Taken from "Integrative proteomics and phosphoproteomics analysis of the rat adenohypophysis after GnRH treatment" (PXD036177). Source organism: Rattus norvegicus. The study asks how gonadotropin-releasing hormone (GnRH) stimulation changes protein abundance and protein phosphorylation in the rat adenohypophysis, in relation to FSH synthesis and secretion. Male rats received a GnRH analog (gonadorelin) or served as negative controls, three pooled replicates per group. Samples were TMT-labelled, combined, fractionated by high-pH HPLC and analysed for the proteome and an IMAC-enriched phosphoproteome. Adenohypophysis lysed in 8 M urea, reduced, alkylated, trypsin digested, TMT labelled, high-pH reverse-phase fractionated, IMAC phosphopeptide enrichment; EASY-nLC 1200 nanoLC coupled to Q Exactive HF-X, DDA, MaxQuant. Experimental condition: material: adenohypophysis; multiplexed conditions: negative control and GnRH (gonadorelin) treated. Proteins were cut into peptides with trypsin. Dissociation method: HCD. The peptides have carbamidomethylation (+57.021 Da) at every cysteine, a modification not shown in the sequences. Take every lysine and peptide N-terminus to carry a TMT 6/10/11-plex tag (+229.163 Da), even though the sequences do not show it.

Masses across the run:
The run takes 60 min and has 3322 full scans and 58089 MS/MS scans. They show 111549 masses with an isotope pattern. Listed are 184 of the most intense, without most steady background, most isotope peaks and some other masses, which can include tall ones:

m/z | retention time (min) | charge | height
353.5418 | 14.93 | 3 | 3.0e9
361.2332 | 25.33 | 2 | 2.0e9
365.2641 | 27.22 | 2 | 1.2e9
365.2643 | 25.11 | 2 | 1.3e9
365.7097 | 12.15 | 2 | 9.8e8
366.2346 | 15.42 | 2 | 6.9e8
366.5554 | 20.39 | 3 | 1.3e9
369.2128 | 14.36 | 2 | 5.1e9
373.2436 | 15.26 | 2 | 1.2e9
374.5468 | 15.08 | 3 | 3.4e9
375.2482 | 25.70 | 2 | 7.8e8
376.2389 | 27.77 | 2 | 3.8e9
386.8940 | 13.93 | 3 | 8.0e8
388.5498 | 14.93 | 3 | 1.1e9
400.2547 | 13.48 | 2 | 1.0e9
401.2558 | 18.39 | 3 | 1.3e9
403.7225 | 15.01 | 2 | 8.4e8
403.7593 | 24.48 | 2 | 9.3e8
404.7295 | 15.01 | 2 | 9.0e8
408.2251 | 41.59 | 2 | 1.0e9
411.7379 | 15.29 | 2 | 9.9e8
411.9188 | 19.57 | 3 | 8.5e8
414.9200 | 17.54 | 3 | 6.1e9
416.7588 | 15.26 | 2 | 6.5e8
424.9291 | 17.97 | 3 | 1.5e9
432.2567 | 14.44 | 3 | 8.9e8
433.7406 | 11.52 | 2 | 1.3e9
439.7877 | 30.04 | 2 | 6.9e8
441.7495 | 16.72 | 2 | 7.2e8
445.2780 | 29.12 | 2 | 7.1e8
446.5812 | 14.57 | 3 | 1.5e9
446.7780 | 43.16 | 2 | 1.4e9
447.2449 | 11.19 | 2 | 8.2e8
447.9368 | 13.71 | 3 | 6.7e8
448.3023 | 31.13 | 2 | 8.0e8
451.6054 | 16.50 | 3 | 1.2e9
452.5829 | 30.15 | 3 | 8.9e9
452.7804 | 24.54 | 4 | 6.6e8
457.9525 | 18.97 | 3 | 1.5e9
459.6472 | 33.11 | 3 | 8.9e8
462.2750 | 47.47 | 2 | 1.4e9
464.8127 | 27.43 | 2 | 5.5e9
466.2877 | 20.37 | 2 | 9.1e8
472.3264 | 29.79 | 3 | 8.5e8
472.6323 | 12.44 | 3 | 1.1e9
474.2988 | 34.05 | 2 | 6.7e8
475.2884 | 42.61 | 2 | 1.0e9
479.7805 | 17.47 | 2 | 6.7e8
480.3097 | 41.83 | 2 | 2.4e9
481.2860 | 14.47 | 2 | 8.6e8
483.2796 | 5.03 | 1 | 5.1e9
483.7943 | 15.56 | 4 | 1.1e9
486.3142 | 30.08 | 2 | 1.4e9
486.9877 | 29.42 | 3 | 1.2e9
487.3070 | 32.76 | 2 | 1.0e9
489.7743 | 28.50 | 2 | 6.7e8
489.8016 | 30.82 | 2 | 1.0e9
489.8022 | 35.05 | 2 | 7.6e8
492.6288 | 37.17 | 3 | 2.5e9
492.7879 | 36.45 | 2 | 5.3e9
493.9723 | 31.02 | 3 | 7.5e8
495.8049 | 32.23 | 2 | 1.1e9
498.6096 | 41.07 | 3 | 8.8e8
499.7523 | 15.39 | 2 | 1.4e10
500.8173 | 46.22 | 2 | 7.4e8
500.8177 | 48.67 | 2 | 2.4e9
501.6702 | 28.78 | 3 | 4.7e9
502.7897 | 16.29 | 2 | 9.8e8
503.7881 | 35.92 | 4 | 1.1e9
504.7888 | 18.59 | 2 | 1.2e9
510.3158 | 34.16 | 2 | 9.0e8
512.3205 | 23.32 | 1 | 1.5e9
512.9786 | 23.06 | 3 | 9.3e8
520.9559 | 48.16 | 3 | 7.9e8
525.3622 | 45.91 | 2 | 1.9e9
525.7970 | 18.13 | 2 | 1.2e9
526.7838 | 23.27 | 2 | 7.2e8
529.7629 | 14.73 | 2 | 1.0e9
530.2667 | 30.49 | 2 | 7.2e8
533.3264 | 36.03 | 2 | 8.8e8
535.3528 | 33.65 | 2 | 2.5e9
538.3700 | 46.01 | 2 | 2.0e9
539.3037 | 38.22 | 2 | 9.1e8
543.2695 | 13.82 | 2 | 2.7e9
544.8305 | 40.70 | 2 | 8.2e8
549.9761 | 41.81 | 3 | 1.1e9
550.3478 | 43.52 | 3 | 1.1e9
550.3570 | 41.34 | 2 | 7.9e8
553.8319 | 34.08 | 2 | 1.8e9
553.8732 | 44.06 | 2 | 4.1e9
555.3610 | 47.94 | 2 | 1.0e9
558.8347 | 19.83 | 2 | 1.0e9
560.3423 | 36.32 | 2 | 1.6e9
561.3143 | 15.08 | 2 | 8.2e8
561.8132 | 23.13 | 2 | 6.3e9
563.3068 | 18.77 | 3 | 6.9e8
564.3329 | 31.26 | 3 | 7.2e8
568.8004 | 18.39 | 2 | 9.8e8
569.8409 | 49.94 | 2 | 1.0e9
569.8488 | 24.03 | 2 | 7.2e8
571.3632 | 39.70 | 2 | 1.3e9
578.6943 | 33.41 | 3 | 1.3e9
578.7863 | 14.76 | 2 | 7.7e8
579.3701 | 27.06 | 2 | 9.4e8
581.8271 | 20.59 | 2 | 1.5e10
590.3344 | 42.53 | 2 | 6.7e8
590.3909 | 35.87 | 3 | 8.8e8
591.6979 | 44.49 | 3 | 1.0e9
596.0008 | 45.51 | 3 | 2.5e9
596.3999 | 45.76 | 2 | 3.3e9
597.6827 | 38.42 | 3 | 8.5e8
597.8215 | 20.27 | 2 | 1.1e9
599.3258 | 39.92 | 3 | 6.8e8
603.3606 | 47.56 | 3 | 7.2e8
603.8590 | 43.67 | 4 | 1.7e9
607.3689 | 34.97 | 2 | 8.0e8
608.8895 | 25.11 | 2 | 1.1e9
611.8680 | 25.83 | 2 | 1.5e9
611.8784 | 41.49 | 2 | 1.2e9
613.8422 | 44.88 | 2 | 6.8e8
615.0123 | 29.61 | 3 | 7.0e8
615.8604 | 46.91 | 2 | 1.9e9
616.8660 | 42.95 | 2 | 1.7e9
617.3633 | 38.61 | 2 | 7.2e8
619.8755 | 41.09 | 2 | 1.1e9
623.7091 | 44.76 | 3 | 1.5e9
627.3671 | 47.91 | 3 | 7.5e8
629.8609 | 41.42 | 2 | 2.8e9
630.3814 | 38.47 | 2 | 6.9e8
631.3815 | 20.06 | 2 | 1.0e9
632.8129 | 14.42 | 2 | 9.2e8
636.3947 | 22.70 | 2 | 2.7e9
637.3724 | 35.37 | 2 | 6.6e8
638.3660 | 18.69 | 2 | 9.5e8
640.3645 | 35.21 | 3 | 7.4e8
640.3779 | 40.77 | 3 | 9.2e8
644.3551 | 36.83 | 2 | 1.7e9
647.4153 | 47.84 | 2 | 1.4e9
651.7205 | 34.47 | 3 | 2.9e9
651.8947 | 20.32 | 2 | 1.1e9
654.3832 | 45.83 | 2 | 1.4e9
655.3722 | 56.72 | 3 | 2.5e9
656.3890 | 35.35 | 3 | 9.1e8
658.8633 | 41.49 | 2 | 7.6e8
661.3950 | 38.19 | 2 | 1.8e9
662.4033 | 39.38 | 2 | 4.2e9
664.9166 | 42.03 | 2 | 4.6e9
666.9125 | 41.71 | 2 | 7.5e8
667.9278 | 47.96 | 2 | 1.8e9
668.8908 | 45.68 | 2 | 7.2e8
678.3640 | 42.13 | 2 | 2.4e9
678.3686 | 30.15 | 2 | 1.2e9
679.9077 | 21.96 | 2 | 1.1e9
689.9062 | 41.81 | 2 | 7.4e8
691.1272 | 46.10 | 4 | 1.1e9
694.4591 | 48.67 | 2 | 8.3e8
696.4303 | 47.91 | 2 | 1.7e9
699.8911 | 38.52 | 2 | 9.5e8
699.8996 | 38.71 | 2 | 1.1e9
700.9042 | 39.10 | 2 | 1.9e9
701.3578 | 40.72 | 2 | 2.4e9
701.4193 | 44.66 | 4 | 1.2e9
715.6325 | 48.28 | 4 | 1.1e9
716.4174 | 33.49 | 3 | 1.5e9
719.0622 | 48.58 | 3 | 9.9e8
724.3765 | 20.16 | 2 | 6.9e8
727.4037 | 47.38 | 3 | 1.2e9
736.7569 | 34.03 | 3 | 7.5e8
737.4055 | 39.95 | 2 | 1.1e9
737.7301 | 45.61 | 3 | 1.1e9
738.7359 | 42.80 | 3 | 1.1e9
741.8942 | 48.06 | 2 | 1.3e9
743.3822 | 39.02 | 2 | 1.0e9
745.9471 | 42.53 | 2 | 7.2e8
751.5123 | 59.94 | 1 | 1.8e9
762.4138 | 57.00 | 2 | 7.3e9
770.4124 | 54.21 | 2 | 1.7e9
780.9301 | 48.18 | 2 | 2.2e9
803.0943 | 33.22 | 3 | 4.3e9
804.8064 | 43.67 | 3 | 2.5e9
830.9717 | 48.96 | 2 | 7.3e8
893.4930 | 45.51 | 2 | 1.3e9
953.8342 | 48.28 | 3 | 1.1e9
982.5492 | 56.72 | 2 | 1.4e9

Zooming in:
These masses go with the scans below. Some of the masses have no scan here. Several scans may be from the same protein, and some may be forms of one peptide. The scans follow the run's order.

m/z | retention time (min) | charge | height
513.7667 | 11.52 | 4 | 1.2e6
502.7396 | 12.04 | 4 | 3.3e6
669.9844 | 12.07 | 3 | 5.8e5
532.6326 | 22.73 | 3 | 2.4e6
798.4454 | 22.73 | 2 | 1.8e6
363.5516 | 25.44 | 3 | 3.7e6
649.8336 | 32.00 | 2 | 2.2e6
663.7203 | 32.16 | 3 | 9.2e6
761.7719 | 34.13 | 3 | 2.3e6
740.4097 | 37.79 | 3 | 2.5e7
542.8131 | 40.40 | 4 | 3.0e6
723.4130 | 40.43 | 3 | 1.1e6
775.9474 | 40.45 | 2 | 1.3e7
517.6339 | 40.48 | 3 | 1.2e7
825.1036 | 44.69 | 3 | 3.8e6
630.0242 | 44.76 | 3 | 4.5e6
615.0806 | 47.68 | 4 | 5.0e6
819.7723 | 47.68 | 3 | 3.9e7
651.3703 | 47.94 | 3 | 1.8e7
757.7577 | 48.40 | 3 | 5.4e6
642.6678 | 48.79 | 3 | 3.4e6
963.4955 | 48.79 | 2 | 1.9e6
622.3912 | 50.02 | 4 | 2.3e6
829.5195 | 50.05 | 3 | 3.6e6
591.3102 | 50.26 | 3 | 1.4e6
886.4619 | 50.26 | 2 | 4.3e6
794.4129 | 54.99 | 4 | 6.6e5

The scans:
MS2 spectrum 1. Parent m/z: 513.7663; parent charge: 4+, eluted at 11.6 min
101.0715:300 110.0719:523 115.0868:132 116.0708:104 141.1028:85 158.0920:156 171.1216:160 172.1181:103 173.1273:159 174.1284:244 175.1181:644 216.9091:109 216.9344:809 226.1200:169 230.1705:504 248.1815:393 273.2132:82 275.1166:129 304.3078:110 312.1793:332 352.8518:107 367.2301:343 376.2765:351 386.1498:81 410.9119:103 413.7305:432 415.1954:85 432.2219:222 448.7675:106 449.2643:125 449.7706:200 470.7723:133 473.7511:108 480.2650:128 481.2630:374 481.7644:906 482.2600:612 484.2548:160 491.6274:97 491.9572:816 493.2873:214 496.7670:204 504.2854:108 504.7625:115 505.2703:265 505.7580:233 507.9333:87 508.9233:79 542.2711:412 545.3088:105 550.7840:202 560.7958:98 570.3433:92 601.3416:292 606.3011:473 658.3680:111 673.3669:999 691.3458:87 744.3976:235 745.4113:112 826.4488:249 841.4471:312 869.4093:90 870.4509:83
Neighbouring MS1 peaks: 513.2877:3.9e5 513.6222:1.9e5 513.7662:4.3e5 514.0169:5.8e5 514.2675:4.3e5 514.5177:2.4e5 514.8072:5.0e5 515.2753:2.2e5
Labelled peaks:
m/z 673.3669: y6
m/z 175.1181: y1
m/z 110.0719: immonium H
m/z 230.1705: cleaved tag
m/z 606.3011: b8++
m/z 413.7305: b5++
m/z 542.2711: b7++
m/z 367.2301: b1
m/z 841.4471: y8
m/z 101.0715: immonium Q
m/z 601.3416: b3
m/z 826.4488: b5
m/z 744.3976: y7
m/z 432.2219: y3
m/z 226.1200: PAG internal
m/z 158.0920: y1-NH3
m/z 545.3088: y4
m/z 415.1954: y3-NH3
m/z 386.1498: QPC internal
Proposed sequence: HPHPQPCQPAGAIQER
Certainty: 99%
Other contenders: nothing close

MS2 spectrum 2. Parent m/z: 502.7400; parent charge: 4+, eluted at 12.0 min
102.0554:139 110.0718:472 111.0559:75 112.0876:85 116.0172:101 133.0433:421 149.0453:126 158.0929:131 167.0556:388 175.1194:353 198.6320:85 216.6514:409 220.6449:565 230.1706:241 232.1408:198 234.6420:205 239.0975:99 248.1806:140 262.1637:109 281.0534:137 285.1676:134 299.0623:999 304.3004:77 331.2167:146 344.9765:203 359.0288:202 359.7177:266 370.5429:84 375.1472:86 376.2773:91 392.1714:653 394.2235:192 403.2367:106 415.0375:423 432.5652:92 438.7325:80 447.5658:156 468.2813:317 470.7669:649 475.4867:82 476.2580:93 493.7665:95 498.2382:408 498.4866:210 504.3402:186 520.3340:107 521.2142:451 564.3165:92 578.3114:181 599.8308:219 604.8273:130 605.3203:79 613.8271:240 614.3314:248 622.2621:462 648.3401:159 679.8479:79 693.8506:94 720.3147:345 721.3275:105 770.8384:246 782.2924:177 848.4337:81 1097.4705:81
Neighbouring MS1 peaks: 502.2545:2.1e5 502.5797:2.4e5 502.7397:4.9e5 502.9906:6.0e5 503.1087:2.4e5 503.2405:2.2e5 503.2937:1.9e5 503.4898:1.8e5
Labelled peaks:
m/z 392.1714: y3
m/z 110.0718: immonium H
m/z 622.2621: y5
m/z 521.2142: y4
m/z 133.0433: immonium C(cam)
m/z 498.2382: parent-H2O++++
m/z 175.1194: y1
m/z 720.3147: y12++
m/z 468.2813: b2
m/z 614.3314: b9++ isotope
m/z 770.8384: y13++
m/z 230.1706: cleaved tag
m/z 613.8271: b9++
m/z 498.4866: parent-NH3++++
m/z 234.6420: b2++
m/z 232.1408: y2
m/z 578.3114: b8++
m/z 782.2924: y6
m/z 331.2167: b1
m/z 102.0554: immonium E
m/z 285.1676: b3++
m/z 158.0929: y1-NH3
m/z 604.8273: b9-H2O++
m/z 693.8506: b10++
m/z 375.1472: y3-NH3
m/z 112.0876: immonium R-NH3
m/z 605.3203: b9-NH3++
Proposed sequence: THTGERPFACTECGR
Certainty: 99%
Other contenders: nothing close

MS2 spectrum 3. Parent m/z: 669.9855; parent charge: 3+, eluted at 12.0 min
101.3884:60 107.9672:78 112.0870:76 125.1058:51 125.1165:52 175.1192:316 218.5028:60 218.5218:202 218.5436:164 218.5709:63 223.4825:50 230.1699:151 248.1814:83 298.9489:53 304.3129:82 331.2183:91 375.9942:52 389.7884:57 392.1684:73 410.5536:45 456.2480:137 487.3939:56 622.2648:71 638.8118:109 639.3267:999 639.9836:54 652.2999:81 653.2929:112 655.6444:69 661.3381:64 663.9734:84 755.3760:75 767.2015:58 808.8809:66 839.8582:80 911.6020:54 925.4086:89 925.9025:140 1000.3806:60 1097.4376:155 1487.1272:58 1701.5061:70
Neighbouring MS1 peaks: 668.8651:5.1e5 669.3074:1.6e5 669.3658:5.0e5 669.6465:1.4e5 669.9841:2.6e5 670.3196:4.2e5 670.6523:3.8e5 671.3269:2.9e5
The same neutral mass as scan 2, at another charge and at about the same time. The peaks in common include that scan's b1, y1, y3 and y5.
Labelled peaks:
m/z 175.1192: y1
m/z 1097.4376: y9
m/z 230.1699: cleaved tag
m/z 456.2480: b6++
m/z 331.2183: b1
m/z 663.9734: parent-H2O+++
m/z 112.0870: immonium R-NH3
m/z 755.3760: b5
m/z 392.1684: y3
m/z 622.2648: y5
m/z 808.8809: b12++
m/z 1000.3806: y8
Proposed sequence: THTGERPFACTECGR
Certainty: 99%
Other contenders: nothing close

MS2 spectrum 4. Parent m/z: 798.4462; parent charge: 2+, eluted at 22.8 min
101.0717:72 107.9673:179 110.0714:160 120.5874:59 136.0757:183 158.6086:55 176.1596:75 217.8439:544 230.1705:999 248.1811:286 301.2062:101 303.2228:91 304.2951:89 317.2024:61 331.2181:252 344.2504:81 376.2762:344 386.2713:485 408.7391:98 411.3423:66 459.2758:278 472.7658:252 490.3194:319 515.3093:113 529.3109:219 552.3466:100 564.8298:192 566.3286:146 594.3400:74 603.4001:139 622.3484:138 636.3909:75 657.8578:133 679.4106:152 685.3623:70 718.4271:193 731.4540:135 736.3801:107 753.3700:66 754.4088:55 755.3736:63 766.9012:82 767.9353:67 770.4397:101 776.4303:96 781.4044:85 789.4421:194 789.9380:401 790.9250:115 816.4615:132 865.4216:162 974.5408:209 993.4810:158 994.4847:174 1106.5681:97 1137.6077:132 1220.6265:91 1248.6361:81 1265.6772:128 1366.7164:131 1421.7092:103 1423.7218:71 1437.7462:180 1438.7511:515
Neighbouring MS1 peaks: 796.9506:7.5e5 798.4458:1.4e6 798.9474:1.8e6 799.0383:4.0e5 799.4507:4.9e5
Labelled peaks:
m/z 230.1705: cleaved tag
m/z 789.9380: parent-NH3++
m/z 376.2762: y1
m/z 490.3194: y2
m/z 459.2758: b2
m/z 331.2181: b1
m/z 974.5408: y6
m/z 789.4421: parent-H2O++
m/z 136.0757: immonium Y
m/z 994.4847: b6 isotope
m/z 865.4216: b5
m/z 993.4810: b6
m/z 603.4001: y3
m/z 622.3484: b3
m/z 731.4540: y4
m/z 1137.6077: y7
m/z 1265.6772: y8
m/z 736.3801: b4
m/z 1106.5681: b7
m/z 303.2228: a1
m/z 1220.6265: b8
m/z 1248.6361: y8-NH3
m/z 594.3400: a3
m/z 101.0717: immonium Q
Proposed sequence: TQYNEQINK
Certainty: 99%
Other contenders: nothing close

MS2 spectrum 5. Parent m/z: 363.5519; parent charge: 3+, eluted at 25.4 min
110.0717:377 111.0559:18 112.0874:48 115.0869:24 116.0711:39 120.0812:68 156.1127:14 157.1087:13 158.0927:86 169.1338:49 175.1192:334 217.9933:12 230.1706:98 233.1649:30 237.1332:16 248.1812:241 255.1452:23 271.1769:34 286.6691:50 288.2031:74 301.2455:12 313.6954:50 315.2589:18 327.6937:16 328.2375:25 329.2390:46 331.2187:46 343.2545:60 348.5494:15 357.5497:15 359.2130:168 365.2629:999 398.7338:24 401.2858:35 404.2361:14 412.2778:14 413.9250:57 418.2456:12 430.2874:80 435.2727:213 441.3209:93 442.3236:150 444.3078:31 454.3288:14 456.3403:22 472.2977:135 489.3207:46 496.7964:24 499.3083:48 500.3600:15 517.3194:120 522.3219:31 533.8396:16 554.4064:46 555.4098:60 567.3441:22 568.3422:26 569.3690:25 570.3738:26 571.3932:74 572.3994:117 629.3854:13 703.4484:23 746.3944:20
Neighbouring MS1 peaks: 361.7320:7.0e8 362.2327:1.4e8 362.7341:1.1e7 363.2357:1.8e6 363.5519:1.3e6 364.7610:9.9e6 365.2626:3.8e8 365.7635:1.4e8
Labelled peaks:
m/z 110.0717: immonium H
m/z 175.1192: y1
m/z 435.2727: y3
m/z 517.3194: b3
m/z 230.1706: cleaved tag
m/z 158.0927: y1-NH3
m/z 430.2874: b2
m/z 288.2031: y2
m/z 120.0812: immonium F
m/z 343.2545: b1
m/z 286.6691: y4++
m/z 112.0874: immonium R-NH3
m/z 499.3083: b3-H2O
m/z 489.3207: a3
m/z 271.1769: y2-NH3
m/z 746.3944: y6
m/z 315.2589: a1
m/z 327.6937: b4++
m/z 357.5497: parent-H2O+++
m/z 412.2778: b2-H2O
m/z 157.1087: y1-H2O
m/z 418.2456: y3-NH3
Proposed sequence: LSSHFIR
Certainty: 99%
Other contenders: nothing close

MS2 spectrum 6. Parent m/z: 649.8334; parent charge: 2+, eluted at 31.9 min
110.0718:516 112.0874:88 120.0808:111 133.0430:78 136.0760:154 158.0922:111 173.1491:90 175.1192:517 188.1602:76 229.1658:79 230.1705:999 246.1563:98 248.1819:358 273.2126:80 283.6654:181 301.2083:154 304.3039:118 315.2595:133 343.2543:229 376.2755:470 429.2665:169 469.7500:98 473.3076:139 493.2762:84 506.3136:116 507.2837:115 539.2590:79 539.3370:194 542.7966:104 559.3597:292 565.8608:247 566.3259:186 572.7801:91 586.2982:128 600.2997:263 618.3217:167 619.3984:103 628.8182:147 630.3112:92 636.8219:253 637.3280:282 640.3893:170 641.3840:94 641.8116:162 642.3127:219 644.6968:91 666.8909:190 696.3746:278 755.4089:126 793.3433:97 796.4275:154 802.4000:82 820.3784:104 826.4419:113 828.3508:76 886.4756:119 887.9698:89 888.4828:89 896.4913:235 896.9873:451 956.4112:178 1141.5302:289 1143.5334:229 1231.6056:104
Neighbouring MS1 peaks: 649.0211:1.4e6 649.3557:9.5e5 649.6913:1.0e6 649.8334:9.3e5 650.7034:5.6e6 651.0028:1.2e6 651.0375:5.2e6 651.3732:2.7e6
Labelled peaks:
m/z 230.1705: cleaved tag
m/z 175.1192: y1
m/z 343.2543: b1
m/z 956.4112: y8
m/z 136.0760: immonium Y
m/z 315.2595: a1
m/z 506.3136: b2
m/z 158.0922: y1-NH3
m/z 619.3984: b3
m/z 793.3433: y7
m/z 112.0874: immonium R-NH3
m/z 133.0430: immonium C(cam)
Proposed sequence: LYICAGCGR
Certainty: 90%
Other contenders: nothing close

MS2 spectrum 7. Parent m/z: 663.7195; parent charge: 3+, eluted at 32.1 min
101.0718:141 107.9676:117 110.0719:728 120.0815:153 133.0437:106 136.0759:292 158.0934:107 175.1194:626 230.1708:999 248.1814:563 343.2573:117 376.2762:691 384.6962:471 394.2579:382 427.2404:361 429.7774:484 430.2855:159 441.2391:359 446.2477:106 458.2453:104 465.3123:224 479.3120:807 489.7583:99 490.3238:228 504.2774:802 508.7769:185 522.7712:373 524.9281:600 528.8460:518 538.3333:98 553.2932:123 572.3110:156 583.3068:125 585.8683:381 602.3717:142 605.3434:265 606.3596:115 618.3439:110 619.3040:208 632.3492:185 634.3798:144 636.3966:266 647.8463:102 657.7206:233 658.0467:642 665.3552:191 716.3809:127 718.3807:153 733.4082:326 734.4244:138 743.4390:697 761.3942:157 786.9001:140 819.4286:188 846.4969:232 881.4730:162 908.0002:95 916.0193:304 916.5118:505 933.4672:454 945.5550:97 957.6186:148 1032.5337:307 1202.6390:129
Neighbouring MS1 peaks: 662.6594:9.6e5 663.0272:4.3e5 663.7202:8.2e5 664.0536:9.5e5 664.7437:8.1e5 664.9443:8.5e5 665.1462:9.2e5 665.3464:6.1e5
Labelled peaks:
m/z 230.1708: cleaved tag
m/z 479.3120: b5++
m/z 504.2774: y4
m/z 743.4390: b10++
m/z 658.0467: parent-NH3+++
m/z 175.1194: y1
m/z 528.8460: b6++
m/z 429.7774: b4++
m/z 933.4672: y8
m/z 394.2579: b3++
m/z 585.8683: b7++
m/z 1032.5337: y9
m/z 636.3966: b8++
m/z 657.7206: parent-H2O+++
m/z 619.3040: y5
m/z 819.4286: y7
m/z 718.3807: y6
m/z 957.6186: b5
m/z 1202.6390: y11
m/z 158.0934: y1-NH3
Proposed sequence: KAEAVVNTVDISER
Certainty: 99%
Other contenders: nothing close

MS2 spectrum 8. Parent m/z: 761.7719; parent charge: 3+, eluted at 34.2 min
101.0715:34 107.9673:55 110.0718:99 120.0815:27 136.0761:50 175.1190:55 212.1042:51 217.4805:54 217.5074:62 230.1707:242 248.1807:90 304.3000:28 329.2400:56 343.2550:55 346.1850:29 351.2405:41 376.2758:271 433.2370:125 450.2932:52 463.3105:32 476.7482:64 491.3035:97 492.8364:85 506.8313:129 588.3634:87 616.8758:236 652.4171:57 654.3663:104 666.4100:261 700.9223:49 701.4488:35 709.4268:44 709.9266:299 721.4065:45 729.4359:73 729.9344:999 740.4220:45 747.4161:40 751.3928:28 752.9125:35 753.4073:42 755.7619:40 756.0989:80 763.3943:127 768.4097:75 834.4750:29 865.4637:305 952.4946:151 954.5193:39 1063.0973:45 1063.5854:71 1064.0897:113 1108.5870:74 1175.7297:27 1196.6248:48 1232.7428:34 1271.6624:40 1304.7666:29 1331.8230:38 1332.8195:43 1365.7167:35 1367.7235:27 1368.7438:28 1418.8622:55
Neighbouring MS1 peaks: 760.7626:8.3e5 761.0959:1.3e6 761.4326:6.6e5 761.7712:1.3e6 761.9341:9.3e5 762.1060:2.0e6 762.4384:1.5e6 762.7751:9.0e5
Labelled peaks:
m/z 865.4637: y5
m/z 709.9266: b9++
m/z 376.2758: y1
m/z 666.4100: b8++
m/z 230.1707: cleaved tag
m/z 616.8758: b7++
m/z 952.4946: y6
m/z 506.8313: b5++
m/z 433.2370: y5++
m/z 654.3663: y3
m/z 491.3035: y2
m/z 588.3634: b6++
m/z 756.0989: parent-NH3+++
m/z 768.4097: y4
m/z 1108.5870: y8
m/z 476.7482: y6++
m/z 1418.8622: b9
m/z 450.2932: b4++
m/z 212.1042: PN internal
m/z 136.0761: immonium Y
m/z 700.9223: b9-H2O++
m/z 1332.8195: b8 isotope
m/z 351.2405: b2++
m/z 755.7619: parent-H2O+++
m/z 1271.6624: y9
m/z 954.5193: b13++
m/z 1331.8230: b8
m/z 1232.7428: b7
m/z 751.3928: y4-NH3
m/z 1367.7235: y10-NH3
m/z 1175.7297: b6
Proposed sequence: NKPTIYGVSPNYDK
Certainty: 99%
Other contenders: nothing close

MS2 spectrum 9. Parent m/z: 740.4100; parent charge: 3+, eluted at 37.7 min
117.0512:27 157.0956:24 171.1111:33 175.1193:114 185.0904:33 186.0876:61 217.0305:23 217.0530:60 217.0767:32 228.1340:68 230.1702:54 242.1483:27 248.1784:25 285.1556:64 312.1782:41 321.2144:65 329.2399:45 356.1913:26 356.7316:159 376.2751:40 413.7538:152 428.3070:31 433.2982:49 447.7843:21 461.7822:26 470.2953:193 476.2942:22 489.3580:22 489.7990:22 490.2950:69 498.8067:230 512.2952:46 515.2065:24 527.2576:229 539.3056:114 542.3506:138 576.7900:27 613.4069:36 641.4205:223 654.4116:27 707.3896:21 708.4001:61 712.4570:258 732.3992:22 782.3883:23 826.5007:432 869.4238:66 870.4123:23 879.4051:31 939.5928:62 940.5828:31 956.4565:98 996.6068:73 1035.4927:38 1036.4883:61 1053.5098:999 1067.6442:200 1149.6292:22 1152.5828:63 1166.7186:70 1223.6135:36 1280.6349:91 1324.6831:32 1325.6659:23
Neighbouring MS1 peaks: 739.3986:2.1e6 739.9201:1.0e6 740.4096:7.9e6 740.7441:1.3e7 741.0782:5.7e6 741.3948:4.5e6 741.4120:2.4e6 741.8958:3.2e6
Labelled peaks:
m/z 1053.5098: y9
m/z 826.5007: b6
m/z 712.4570: b5
m/z 527.2576: y9++
m/z 641.4205: b4
m/z 1067.6442: b9
m/z 542.3506: b3
m/z 175.1193: y1
m/z 539.3056: y4
m/z 956.4565: y8
m/z 1280.6349: y12
m/z 996.6068: b8
m/z 1166.7186: b10
m/z 228.1340: NL internal
m/z 869.4238: y7
m/z 285.1556: NVA internal
m/z 1152.5828: y10
m/z 939.5928: b7
m/z 186.0876: AN internal
m/z 1036.4883: y9-NH3
m/z 230.1702: cleaved tag
m/z 329.2399: b1
m/z 312.1782: y2
m/z 1035.4927: y9-H2O
m/z 1223.6135: y11
m/z 185.0904: PS internal
m/z 428.3070: b2
m/z 242.1483: LGA internal
m/z 576.7900: y10++
m/z 356.1913: ANLG internal
m/z 157.0956: PS-CO internal
m/z 782.3883: y6
Proposed sequence: VVNVANLGAVPSSQDNIHR
Certainty: 99%
Other contenders: nothing close

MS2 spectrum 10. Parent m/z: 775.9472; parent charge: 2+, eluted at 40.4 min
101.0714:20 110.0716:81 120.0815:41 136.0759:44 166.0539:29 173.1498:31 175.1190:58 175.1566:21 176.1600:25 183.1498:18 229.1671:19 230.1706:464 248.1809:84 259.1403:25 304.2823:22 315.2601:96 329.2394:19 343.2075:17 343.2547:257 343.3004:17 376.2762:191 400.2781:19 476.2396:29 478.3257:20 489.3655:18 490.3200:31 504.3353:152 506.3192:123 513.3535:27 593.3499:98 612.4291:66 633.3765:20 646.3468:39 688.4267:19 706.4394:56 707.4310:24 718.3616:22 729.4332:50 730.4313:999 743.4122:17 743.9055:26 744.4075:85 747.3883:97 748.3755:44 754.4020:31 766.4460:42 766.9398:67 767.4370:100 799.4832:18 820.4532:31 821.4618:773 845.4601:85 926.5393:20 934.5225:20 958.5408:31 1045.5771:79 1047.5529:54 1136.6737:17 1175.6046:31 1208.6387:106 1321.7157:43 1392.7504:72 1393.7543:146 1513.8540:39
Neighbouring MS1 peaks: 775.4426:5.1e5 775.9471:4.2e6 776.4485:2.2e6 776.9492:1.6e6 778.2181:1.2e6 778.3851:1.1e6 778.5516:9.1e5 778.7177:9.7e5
Labelled peaks:
m/z 730.4313: y4
m/z 821.4618: b5
m/z 230.1706: cleaved tag
m/z 343.2547: b1
m/z 376.2762: y1
m/z 504.3353: y2
m/z 506.3192: b2
m/z 1208.6387: y8
m/z 767.4370: parent-NH3++
m/z 593.3499: b3
m/z 315.2601: a1
m/z 845.4601: y5
m/z 1045.5771: y7
m/z 766.9398: parent-H2O++
m/z 706.4394: b4
m/z 1047.5529: b7
m/z 136.0759: immonium Y
m/z 958.5408: y6
m/z 478.3257: a2
m/z 101.0714: immonium Q
m/z 633.3765: y3
m/z 688.4267: b4-H2O
Proposed sequence: LYSLDPEQK
Certainty: 99%
Other contenders: nothing close

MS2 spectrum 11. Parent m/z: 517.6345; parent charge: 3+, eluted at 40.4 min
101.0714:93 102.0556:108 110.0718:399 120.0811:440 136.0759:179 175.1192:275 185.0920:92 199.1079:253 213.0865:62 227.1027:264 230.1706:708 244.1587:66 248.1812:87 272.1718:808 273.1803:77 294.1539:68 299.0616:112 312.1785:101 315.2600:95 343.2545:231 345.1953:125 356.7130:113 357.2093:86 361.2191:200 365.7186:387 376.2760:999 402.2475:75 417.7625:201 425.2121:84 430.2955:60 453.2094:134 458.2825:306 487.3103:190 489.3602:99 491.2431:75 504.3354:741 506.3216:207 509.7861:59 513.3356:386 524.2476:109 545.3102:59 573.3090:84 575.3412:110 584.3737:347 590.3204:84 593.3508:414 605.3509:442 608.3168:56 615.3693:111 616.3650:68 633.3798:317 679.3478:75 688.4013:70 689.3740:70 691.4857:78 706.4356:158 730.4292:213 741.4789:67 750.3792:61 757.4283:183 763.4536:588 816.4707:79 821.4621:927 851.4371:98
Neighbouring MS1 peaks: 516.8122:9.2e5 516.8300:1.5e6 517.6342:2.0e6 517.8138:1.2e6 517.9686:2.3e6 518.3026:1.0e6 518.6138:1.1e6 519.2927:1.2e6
Same neutral mass as scan 10, at another charge and at about the same time. The peaks in common include scan 10's b2, b3, b4, b5, y1, y2, y3 and y4.
Labelled peaks:
m/z 376.2760: y1
m/z 821.4621: b5
m/z 504.3354: y2
m/z 230.1706: cleaved tag
m/z 593.3508: b3
m/z 365.7186: y4++
m/z 633.3798: y3
m/z 343.2545: b1
m/z 730.4292: y4
m/z 506.3216: b2
m/z 487.3103: y2-NH3
m/z 136.0759: immonium Y
m/z 706.4356: b4
m/z 356.7130: y4-H2O++
m/z 615.3693: y3-H2O
m/z 575.3412: b3-H2O
m/z 102.0556: immonium E
m/z 315.2600: a1
m/z 101.0714: immonium Q
m/z 357.2093: y4-NH3++
m/z 244.1587: y2-NH3++
Proposed sequence: LYSLDPEQK
Certainty: 99%
Other contenders: nothing close

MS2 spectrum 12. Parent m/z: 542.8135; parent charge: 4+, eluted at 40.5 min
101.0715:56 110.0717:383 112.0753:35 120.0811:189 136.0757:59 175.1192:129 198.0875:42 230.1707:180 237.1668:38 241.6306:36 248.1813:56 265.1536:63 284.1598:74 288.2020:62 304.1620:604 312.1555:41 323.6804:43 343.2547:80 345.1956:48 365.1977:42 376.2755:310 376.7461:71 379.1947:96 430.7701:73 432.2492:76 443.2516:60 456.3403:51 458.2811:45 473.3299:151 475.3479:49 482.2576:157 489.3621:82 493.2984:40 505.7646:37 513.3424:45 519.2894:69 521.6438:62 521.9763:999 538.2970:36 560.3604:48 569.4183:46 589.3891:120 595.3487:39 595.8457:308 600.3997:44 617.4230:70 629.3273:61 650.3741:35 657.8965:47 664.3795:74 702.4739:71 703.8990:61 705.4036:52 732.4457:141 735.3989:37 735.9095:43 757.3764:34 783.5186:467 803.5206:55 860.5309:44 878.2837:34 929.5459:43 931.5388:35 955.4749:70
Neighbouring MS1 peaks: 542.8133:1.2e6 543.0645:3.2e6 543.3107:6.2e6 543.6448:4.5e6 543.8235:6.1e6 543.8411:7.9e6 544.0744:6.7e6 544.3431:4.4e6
Labelled peaks:
m/z 110.0717: immonium H
m/z 376.2755: y1
m/z 120.0811: immonium F
m/z 230.1707: cleaved tag
m/z 482.2576: b2
m/z 589.3891: y3
m/z 379.1947: b4++
m/z 702.4739: y4
m/z 629.3273: b3
m/z 101.0715: immonium Q
m/z 803.5206: y5
m/z 475.3479: y2
m/z 345.1956: b1
m/z 505.7646: b7-H2O++
m/z 241.6306: b2++
m/z 757.3764: b4
Proposed sequence: DHFQLGTLSHTLNVK
Certainty: 99%
Other contenders: nothing close

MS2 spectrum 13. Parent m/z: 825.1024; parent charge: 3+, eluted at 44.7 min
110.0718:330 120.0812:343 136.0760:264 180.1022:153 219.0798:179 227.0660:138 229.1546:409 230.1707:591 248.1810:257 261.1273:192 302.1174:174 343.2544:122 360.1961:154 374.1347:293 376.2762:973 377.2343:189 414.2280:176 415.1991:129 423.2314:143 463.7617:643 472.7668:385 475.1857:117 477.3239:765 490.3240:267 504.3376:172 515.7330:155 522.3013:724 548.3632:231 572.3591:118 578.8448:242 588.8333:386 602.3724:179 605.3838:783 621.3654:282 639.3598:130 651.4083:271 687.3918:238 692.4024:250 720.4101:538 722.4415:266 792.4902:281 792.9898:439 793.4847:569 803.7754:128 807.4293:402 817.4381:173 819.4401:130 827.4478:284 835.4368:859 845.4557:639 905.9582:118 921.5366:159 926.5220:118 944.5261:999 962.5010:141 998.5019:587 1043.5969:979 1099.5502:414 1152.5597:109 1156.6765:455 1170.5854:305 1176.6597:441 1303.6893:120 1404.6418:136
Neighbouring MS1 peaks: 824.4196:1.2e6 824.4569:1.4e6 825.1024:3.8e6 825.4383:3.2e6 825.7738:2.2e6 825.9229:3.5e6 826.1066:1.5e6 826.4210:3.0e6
Labelled peaks:
m/z 944.5261: b7
m/z 1043.5969: b8
m/z 376.2762: y1
m/z 835.4368: y6
m/z 605.3838: y4
m/z 477.3239: y2
m/z 845.4557: b6
m/z 230.1707: cleaved tag
m/z 998.5019: y7
m/z 720.4101: y5
m/z 1156.6765: b9
m/z 1099.5502: y8
m/z 1170.5854: y9
m/z 827.4478: b6-H2O
m/z 136.0760: immonium Y
m/z 687.3918: b4
m/z 548.3632: y3
m/z 261.1273: LM[Oxidation] internal
m/z 219.0798: M[Oxidation]A internal
m/z 360.1961: VLM[Oxidation] internal
m/z 803.7754: parent-CH4SO+++
m/z 926.5220: b7-H2O
m/z 572.3591: b3
Proposed sequence: TIQDGTVVLM[Oxidation]ATYDDGATK
Certainty: 98%
Other contenders: nothing close

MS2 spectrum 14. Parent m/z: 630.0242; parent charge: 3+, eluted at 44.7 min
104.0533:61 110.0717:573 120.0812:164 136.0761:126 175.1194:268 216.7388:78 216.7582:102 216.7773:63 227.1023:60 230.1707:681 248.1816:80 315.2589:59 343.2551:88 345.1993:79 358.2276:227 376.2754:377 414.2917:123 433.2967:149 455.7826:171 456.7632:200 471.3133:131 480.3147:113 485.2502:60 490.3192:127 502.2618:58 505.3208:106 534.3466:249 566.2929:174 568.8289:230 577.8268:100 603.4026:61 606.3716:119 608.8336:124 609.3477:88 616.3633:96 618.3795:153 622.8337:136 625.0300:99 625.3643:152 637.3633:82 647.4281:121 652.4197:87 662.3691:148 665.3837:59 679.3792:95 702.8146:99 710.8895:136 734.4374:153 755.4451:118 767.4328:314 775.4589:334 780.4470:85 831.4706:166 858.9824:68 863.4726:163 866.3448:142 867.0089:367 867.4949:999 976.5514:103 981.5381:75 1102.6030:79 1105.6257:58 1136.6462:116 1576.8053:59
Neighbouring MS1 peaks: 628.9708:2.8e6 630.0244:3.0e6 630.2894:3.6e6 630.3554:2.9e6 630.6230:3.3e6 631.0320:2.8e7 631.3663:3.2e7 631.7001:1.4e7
Labelled peaks:
m/z 230.1707: cleaved tag
m/z 110.0717: immonium H
m/z 376.2754: y1
m/z 775.4589: b5
m/z 456.7632: b6++
m/z 120.0812: immonium F
m/z 863.4726: y5
m/z 662.3691: b4
m/z 606.3716: y3
m/z 1136.6462: b8-H2O
m/z 505.3208: y2
m/z 976.5514: y6
m/z 577.8268: b8++
m/z 345.1993: b1
Proposed sequence: DFGLLHLEQTEK
Certainty: 99%
Other contenders: nothing close

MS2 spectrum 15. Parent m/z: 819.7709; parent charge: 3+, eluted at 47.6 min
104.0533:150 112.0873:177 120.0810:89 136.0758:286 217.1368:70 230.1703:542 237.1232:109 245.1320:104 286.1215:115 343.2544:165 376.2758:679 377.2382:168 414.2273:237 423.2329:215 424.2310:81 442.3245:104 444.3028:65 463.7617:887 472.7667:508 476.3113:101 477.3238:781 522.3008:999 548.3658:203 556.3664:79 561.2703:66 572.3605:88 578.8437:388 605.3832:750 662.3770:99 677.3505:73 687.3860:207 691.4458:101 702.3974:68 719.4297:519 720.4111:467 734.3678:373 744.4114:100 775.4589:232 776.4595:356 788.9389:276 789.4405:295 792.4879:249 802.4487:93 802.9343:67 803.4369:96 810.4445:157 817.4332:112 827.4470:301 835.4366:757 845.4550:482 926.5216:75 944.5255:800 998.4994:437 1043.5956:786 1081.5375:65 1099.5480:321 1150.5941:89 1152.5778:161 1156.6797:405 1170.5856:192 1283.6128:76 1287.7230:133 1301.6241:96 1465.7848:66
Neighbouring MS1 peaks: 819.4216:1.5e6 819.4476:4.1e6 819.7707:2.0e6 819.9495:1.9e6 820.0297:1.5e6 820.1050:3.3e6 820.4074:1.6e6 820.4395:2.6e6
Relative to scan 13, this peptide measures about 15.99 Da lighter. The peaks in common include scan 13's y2, y3, y4, y5, y6, y7, y8 and y9.
Labelled peaks:
m/z 944.5255: b7
m/z 1043.5956: b8
m/z 477.3238: y2
m/z 835.4366: y6
m/z 605.3832: y4
m/z 376.2758: y1
m/z 230.1703: cleaved tag
m/z 845.4550: b6
m/z 720.4111: y5
m/z 998.4994: y7
m/z 1156.6797: b9
m/z 1099.5480: y8
m/z 827.4470: b6-H2O
m/z 136.0758: immonium Y
m/z 687.3860: b4
m/z 548.3658: y3
m/z 1170.5856: y9
m/z 1152.5778: y9-H2O
m/z 104.0533: immonium M
m/z 1287.7230: b10
m/z 817.4332: y6-H2O
m/z 245.1320: LM internal
m/z 744.4114: b5
m/z 1301.6241: y10
m/z 572.3605: b3
m/z 1283.6128: y10-H2O
m/z 926.5216: b7-H2O
m/z 217.1368: LM-CO internal
m/z 702.3974: y5-H2O
m/z 1081.5375: y8-H2O
m/z 444.3028: b2
Proposed sequence: TIQDGTVVLMATYDDGATK
Certainty: 98%
Other contenders: nothing close

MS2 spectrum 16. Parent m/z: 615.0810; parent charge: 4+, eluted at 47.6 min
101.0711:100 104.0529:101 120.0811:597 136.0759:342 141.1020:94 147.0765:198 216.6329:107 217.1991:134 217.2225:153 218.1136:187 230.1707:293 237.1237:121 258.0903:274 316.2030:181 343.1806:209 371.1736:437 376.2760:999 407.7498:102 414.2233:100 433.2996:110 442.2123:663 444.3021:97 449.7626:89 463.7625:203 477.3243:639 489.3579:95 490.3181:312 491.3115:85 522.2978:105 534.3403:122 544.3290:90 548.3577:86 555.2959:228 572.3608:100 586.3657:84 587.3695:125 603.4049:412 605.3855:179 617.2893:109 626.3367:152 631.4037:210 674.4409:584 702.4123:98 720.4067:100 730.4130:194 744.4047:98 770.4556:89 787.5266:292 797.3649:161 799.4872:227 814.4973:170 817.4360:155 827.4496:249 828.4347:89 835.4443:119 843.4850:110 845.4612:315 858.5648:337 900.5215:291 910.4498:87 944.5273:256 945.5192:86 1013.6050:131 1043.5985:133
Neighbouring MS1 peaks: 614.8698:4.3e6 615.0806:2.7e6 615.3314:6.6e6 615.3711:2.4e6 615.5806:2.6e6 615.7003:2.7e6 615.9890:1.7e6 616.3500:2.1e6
Same neutral mass as scan 15, at another charge and at about the same time. Recurring here: scan 15's b7, b8, y1, y2, y3, y4, y5 and y6.
Labelled peaks:
m/z 376.2760: y1
m/z 477.3243: y2
m/z 136.0759: immonium Y
m/z 845.4612: b6
m/z 230.1707: cleaved tag
m/z 944.5273: b7
m/z 827.4496: b6-H2O
m/z 605.3855: y4
m/z 817.4360: y6-H2O
m/z 1043.5985: b8
m/z 587.3695: y4-H2O
m/z 835.4443: y6
m/z 104.0529: immonium M
m/z 572.3608: b3
m/z 720.4067: y5
m/z 101.0711: immonium Q
m/z 702.4123: y5-H2O
m/z 744.4047: b5
m/z 444.3021: b2
m/z 828.4347: b6-NH3
m/z 548.3577: y3
Proposed sequence: TIQDGTVVLMATYDDGATK
Certainty: 99%
Other contenders: nothing close

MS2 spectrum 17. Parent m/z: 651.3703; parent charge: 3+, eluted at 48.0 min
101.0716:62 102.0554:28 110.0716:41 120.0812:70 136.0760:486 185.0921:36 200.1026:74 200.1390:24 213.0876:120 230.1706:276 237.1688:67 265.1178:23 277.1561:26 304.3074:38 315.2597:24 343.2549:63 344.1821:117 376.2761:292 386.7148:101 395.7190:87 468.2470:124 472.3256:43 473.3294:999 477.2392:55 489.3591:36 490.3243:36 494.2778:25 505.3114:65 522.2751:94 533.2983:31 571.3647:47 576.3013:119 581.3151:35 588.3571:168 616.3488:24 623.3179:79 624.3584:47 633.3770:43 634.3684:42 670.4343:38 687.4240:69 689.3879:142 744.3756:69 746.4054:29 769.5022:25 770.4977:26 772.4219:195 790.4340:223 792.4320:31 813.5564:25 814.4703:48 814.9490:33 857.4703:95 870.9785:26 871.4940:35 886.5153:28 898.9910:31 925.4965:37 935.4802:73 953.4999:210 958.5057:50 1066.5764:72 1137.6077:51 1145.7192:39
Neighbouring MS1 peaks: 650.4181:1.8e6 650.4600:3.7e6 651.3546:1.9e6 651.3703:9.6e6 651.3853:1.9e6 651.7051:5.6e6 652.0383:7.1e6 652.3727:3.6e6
Labelled peaks:
m/z 473.3294: y2
m/z 136.0760: immonium Y
m/z 376.2761: y1
m/z 230.1706: cleaved tag
m/z 790.4340: b5
m/z 953.4999: b6
m/z 772.4219: b5-H2O
m/z 588.3571: y3
m/z 689.3879: b4
m/z 213.0876: DP internal
m/z 576.3013: b3
m/z 200.1026: AQ internal
m/z 935.4802: b6-H2O
m/z 1066.5764: b7
m/z 687.4240: y4
m/z 237.1688: y2++
m/z 101.0716: immonium Q
m/z 477.2392: b2
m/z 1137.6077: b8
m/z 925.4965: a6
m/z 185.0921: DP-CO internal
m/z 886.5153: y6
m/z 277.1561: YL internal
m/z 265.1178: TY internal
Proposed sequence: SCVITYLAQVDPK
Certainty: 99%
Other contenders: nothing close

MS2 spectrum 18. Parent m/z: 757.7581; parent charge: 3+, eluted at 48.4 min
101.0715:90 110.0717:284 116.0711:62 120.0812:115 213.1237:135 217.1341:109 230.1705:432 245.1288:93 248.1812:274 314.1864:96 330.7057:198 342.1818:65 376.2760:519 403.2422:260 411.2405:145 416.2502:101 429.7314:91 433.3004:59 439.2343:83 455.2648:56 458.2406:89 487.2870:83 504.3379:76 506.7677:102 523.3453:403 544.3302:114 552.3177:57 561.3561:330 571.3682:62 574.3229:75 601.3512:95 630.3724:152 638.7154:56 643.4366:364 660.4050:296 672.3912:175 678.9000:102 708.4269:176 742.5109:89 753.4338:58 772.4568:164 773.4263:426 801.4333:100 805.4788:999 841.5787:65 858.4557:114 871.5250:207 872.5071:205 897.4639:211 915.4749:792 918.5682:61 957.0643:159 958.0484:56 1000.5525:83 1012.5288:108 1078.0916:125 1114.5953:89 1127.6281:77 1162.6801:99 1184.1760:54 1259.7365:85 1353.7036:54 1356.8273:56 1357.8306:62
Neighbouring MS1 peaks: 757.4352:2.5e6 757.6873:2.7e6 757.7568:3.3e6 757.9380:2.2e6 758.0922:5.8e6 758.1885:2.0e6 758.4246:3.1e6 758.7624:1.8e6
Labelled peaks:
m/z 805.4788: y5
m/z 915.4749: b8
m/z 376.2760: y1
m/z 230.1705: cleaved tag
m/z 561.3561: y3
m/z 403.2422: y5++
m/z 897.4639: b8-H2O
m/z 708.4269: y4
m/z 672.3912: b5
m/z 630.3724: y9++
m/z 120.0812: immonium F
m/z 858.4557: b7
m/z 544.3302: b3
m/z 217.1341: PF-CO internal
m/z 1012.5288: b9
m/z 678.9000: y10++
m/z 801.4333: b6
m/z 1162.6801: y8
m/z 601.3512: b4
m/z 245.1288: PF internal
m/z 101.0715: immonium Q
m/z 1259.7365: y9
m/z 439.2343: PPPF internal
m/z 504.3379: y2
m/z 342.1818: PPF internal
m/z 918.5682: y6
m/z 552.3177: PPPFL internal
m/z 455.2648: PPFL internal
m/z 1353.7036: b12
Proposed sequence: SNIGAEGGPPPFLPFGQK
Certainty: 99%
Other contenders: nothing close
Looks chimeric with: WASVVVPLGK [z=2] - y2 433.3004, b2 487.2870, b3 574.3229, y4 643.4366, b5 772.4568, y6 841.5787, b6 871.5250

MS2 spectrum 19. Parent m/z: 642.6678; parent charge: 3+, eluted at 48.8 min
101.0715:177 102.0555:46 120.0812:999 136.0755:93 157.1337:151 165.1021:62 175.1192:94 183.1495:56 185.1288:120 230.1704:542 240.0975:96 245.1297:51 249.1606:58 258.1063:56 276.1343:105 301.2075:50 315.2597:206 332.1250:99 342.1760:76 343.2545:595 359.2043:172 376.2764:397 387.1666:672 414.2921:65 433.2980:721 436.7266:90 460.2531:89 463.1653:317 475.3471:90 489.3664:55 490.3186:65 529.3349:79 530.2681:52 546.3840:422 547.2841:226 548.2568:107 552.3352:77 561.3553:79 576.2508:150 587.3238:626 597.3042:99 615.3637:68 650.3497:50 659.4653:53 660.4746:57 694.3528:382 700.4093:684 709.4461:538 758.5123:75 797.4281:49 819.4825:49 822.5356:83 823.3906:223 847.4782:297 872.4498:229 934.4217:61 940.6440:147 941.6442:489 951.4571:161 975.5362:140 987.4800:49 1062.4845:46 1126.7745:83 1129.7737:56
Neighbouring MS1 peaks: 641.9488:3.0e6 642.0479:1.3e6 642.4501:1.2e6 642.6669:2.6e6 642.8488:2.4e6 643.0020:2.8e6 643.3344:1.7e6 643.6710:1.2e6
Labelled peaks:
m/z 120.0812: immonium F
m/z 700.4093: b4
m/z 587.3238: b3
m/z 343.2545: b1
m/z 230.1704: cleaved tag
m/z 694.3528: y6
m/z 847.4782: b5
m/z 547.2841: y5
m/z 823.3906: y7
m/z 315.2597: a1
m/z 101.0715: immonium Q
m/z 359.2043: y3
m/z 951.4571: y8
m/z 975.5362: b6
m/z 276.1343: FQ internal
m/z 240.0975: QE-H2O internal
m/z 175.1192: y1
m/z 460.2531: y4
m/z 342.1760: y3-NH3
m/z 934.4217: y8-NH3
m/z 258.1063: QE internal
m/z 819.4825: a5
m/z 1062.4845: y9-NH3
m/z 102.0555: immonium E
Proposed sequence: LEDIFQQEFSTPSR
Certainty: 99%
Other contenders: nothing close

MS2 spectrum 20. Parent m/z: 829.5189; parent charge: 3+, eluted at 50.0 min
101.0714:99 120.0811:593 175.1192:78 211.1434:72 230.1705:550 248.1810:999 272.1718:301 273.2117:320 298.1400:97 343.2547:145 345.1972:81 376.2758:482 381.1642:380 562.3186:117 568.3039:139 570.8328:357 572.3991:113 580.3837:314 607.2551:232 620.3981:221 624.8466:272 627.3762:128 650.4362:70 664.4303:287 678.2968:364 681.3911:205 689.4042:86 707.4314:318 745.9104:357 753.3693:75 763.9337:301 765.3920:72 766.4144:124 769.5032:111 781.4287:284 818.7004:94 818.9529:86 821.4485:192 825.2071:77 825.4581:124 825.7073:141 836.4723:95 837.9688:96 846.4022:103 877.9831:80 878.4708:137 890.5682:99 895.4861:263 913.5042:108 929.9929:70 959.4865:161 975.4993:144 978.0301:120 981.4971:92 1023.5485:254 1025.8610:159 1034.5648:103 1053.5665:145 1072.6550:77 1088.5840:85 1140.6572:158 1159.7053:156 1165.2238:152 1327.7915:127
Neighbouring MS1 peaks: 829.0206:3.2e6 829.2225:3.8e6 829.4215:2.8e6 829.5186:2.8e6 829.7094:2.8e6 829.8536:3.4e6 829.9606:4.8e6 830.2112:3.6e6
Labelled peaks:
m/z 120.0811: immonium F
m/z 230.1705: cleaved tag
m/z 376.2758: y1
m/z 707.4314: y4
m/z 580.3837: b6++
m/z 664.4303: b8++
m/z 620.3981: y3
m/z 1159.7053: y8
m/z 343.2547: b1
m/z 1327.7915: y10
m/z 769.5032: b10++
m/z 890.5682: b12++
m/z 101.0714: immonium Q
m/z 836.4723: y5
m/z 1072.6550: y15++
Proposed sequence: IFLAQKPAPLLESPFK
Certainty: 99%
Other contenders: nothing close

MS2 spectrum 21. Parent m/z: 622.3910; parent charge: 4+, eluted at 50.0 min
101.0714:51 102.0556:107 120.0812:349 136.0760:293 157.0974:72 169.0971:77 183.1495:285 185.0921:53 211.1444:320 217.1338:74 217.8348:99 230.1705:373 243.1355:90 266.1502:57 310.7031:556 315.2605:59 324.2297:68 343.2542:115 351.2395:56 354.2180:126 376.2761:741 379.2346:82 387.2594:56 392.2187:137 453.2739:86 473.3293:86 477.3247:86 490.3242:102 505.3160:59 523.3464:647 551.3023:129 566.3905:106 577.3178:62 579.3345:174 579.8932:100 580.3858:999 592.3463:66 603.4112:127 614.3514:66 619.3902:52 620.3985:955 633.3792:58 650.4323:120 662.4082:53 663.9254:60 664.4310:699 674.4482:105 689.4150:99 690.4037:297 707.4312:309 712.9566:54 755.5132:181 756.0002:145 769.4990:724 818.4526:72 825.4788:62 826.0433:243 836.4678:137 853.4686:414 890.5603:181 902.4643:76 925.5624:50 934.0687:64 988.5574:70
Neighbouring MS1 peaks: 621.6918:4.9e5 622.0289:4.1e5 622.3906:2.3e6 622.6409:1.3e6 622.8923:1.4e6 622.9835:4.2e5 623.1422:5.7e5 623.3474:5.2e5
Same neutral mass as scan 20, at another charge and at about the same time. The peaks in common include scan 20's b6++, b8++, b10++, b12++, y1, y3, y4 and y5.
Labelled peaks:
m/z 580.3858: b6++
m/z 620.3985: y3
m/z 376.2761: y1
m/z 769.4990: b10++
m/z 664.4310: b8++
m/z 523.3464: y2
m/z 310.7031: y3++
m/z 230.1705: cleaved tag
m/z 120.0812: immonium F
m/z 211.1444: PL internal
m/z 707.4312: y4
m/z 690.4037: y4-NH3
m/z 183.1495: PL-CO internal
m/z 826.0433: b11++
m/z 890.5603: b12++
m/z 836.4678: y5
m/z 603.4112: b3
m/z 354.2180: y4++
m/z 343.2542: b1
m/z 102.0556: immonium E
m/z 674.4482: b4
m/z 490.3242: b2
m/z 689.4150: y4-H2O
m/z 243.1355: LE internal
m/z 453.2739: PLLE internal
m/z 379.2346: PAPL internal
m/z 169.0971: PA internal
m/z 157.0974: SP-CO internal
m/z 324.2297: PLL internal
m/z 934.0687: b13++
m/z 315.2605: a1
m/z 266.1502: PAP internal
m/z 712.9566: b9++
m/z 185.0921: SP internal
m/z 101.0714: immonium Q
m/z 925.5624: b13-NH3++
Proposed sequence: IFLAQKPAPLLESPFK
Certainty: 99%
Other contenders: nothing close

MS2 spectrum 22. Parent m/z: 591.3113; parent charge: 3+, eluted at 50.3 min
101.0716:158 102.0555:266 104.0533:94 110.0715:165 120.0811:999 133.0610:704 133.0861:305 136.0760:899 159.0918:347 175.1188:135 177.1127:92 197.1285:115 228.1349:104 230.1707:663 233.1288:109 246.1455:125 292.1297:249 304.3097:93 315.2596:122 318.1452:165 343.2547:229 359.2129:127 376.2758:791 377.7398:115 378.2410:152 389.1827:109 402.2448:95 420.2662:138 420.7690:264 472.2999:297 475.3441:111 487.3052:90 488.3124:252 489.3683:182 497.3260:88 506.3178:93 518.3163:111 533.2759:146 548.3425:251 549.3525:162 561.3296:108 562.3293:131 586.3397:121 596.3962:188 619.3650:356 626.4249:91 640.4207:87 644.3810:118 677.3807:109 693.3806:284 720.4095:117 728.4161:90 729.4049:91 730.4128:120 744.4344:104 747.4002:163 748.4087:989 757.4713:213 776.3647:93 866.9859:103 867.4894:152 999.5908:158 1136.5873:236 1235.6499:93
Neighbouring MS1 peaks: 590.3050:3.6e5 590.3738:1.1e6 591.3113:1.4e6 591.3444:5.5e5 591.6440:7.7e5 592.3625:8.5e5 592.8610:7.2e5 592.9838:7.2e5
Labelled peaks:
m/z 120.0811: immonium F
m/z 748.4087: b4
m/z 136.0760: immonium Y
m/z 133.0610: y1
m/z 230.1707: cleaved tag
m/z 619.3650: b3
m/z 472.2999: b2
m/z 102.0555: immonium E
m/z 292.1297: YGA internal
m/z 1136.5873: b8
m/z 318.1452: PYG internal
m/z 101.0716: immonium Q
m/z 359.2129: b1
m/z 246.1455: y2
m/z 720.4095: a4
m/z 389.1827: PYGA internal
m/z 228.1349: y2-H2O
m/z 1235.6499: b9
Proposed sequence: ELFEPYGAVYQIN
Certainty: 99%
Other contenders: nothing close

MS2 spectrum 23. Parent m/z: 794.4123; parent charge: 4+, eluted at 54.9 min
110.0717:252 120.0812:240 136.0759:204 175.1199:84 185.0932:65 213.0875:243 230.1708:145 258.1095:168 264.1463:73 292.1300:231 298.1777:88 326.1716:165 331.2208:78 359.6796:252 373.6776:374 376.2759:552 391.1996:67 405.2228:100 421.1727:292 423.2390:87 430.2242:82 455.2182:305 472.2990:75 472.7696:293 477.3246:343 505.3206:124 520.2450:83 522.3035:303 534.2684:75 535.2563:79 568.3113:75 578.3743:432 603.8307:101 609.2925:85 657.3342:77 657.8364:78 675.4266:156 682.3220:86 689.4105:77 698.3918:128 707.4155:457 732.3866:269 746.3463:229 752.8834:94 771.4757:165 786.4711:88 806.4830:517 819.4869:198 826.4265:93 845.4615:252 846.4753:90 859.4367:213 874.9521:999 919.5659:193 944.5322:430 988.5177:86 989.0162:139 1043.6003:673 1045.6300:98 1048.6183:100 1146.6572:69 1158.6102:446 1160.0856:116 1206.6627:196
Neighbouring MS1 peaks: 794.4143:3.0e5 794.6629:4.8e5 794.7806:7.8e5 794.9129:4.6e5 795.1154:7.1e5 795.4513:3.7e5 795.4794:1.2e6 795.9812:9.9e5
Labelled peaks:
m/z 1043.6003: b8
m/z 944.5322: b7
m/z 845.4615: b6
m/z 136.0759: immonium Y
m/z 230.1708: cleaved tag
m/z 175.1199: y1
m/z 331.2208: b1
Proposed sequence: TIQDGTVVLM[Oxidation]ATYDDGATKLTEEAR via the M+2 peak
Certainty: 55%
Other contenders: none of these [45%]

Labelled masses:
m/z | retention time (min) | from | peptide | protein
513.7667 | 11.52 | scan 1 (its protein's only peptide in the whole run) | HPHPQPCQPAGAIQER | Card6 (rests on one peptide)
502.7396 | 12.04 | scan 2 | THTGERPFACTECGR | Zfp771
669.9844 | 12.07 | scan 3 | THTGERPFACTECGR | Zfp771
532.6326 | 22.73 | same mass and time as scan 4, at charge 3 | TQYNEQINK | Dzip3
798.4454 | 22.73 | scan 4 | TQYNEQINK | Dzip3
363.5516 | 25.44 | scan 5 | LSSHFIR | Zfp771
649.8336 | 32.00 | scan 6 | LYICAGCGR | Zfp771
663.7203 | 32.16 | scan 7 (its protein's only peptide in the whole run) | KAEAVVNTVDISER | Ftsj3 (rests on one peptide)
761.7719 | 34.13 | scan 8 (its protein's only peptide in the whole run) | NKPTIYGVSPNYDK | Tyrosine-protein kinase (Q2PYT3) (rests on one peptide)
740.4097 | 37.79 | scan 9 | VVNVANLGAVPSSQDNIHR | Ap3b1
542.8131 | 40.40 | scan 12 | DHFQLGTLSHTLNVK | Ap3b1
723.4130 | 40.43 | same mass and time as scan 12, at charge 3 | DHFQLGTLSHTLNVK | Ap3b1
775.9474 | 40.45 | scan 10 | LYSLDPEQK | Ap3b1
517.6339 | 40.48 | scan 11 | LYSLDPEQK | Ap3b1
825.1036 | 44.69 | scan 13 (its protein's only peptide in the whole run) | TIQDGTVVLM[Oxidation]ATYDDGATK | Fam3c (rests on one peptide)
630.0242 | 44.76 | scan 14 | DFGLLHLEQTEK | Dzip3
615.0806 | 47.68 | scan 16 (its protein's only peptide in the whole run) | TIQDGTVVLMATYDDGATK | Fam3c (rests on one peptide)
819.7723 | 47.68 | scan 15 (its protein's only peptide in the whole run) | TIQDGTVVLMATYDDGATK | Fam3c (rests on one peptide)
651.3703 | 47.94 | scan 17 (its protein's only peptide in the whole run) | SCVITYLAQVDPK | Stard10 (rests on one peptide)
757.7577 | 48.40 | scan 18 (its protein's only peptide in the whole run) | SNIGAEGGPPPFLPFGQK | Tdrd3 (rests on one peptide)
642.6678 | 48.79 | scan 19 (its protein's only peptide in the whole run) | LEDIFQQEFSTPSR | Senp3 (rests on one peptide)
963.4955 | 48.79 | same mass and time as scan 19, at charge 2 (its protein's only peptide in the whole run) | LEDIFQQEFSTPSR | Senp3 (rests on one peptide)
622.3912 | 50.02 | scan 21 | IFLAQKPAPLLESPFK | Ap3b1
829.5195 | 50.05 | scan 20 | IFLAQKPAPLLESPFK | Ap3b1
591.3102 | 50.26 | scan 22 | ELFEPYGAVYQIN | Celf2
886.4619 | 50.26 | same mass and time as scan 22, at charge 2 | ELFEPYGAVYQIN | Celf2
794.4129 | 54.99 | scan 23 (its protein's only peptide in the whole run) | TIQDGTVVLM[Oxidation]ATYDDGATKLTEEAR via the M+2 peak (uncertain) | Fam3c, if the peptide is right (rests on one peptide)

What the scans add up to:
- Scans 2, 3, 5 and 6: 3 peptides of Zinc finger protein 771 (Zfp771, F1M1R7). These scans cover residues 125-139, 311-317 and 327-335 of its 358 residues.
- Scans 4 and 14: 2 peptides of RING-type E3 ubiquitin transferase (Dzip3, D4A1V8). These scans cover residues 874-885 and 930-938 of its 1204 residues.
- Scans 9, 10, 11, 12, 20 and 21: 4 peptides of AP-3 complex subunit beta (Ap3b1, A0ABK0LIE5). These scans cover residues 177-185, 595-610, 613-627 and 1031-1049 of its 1099 residues.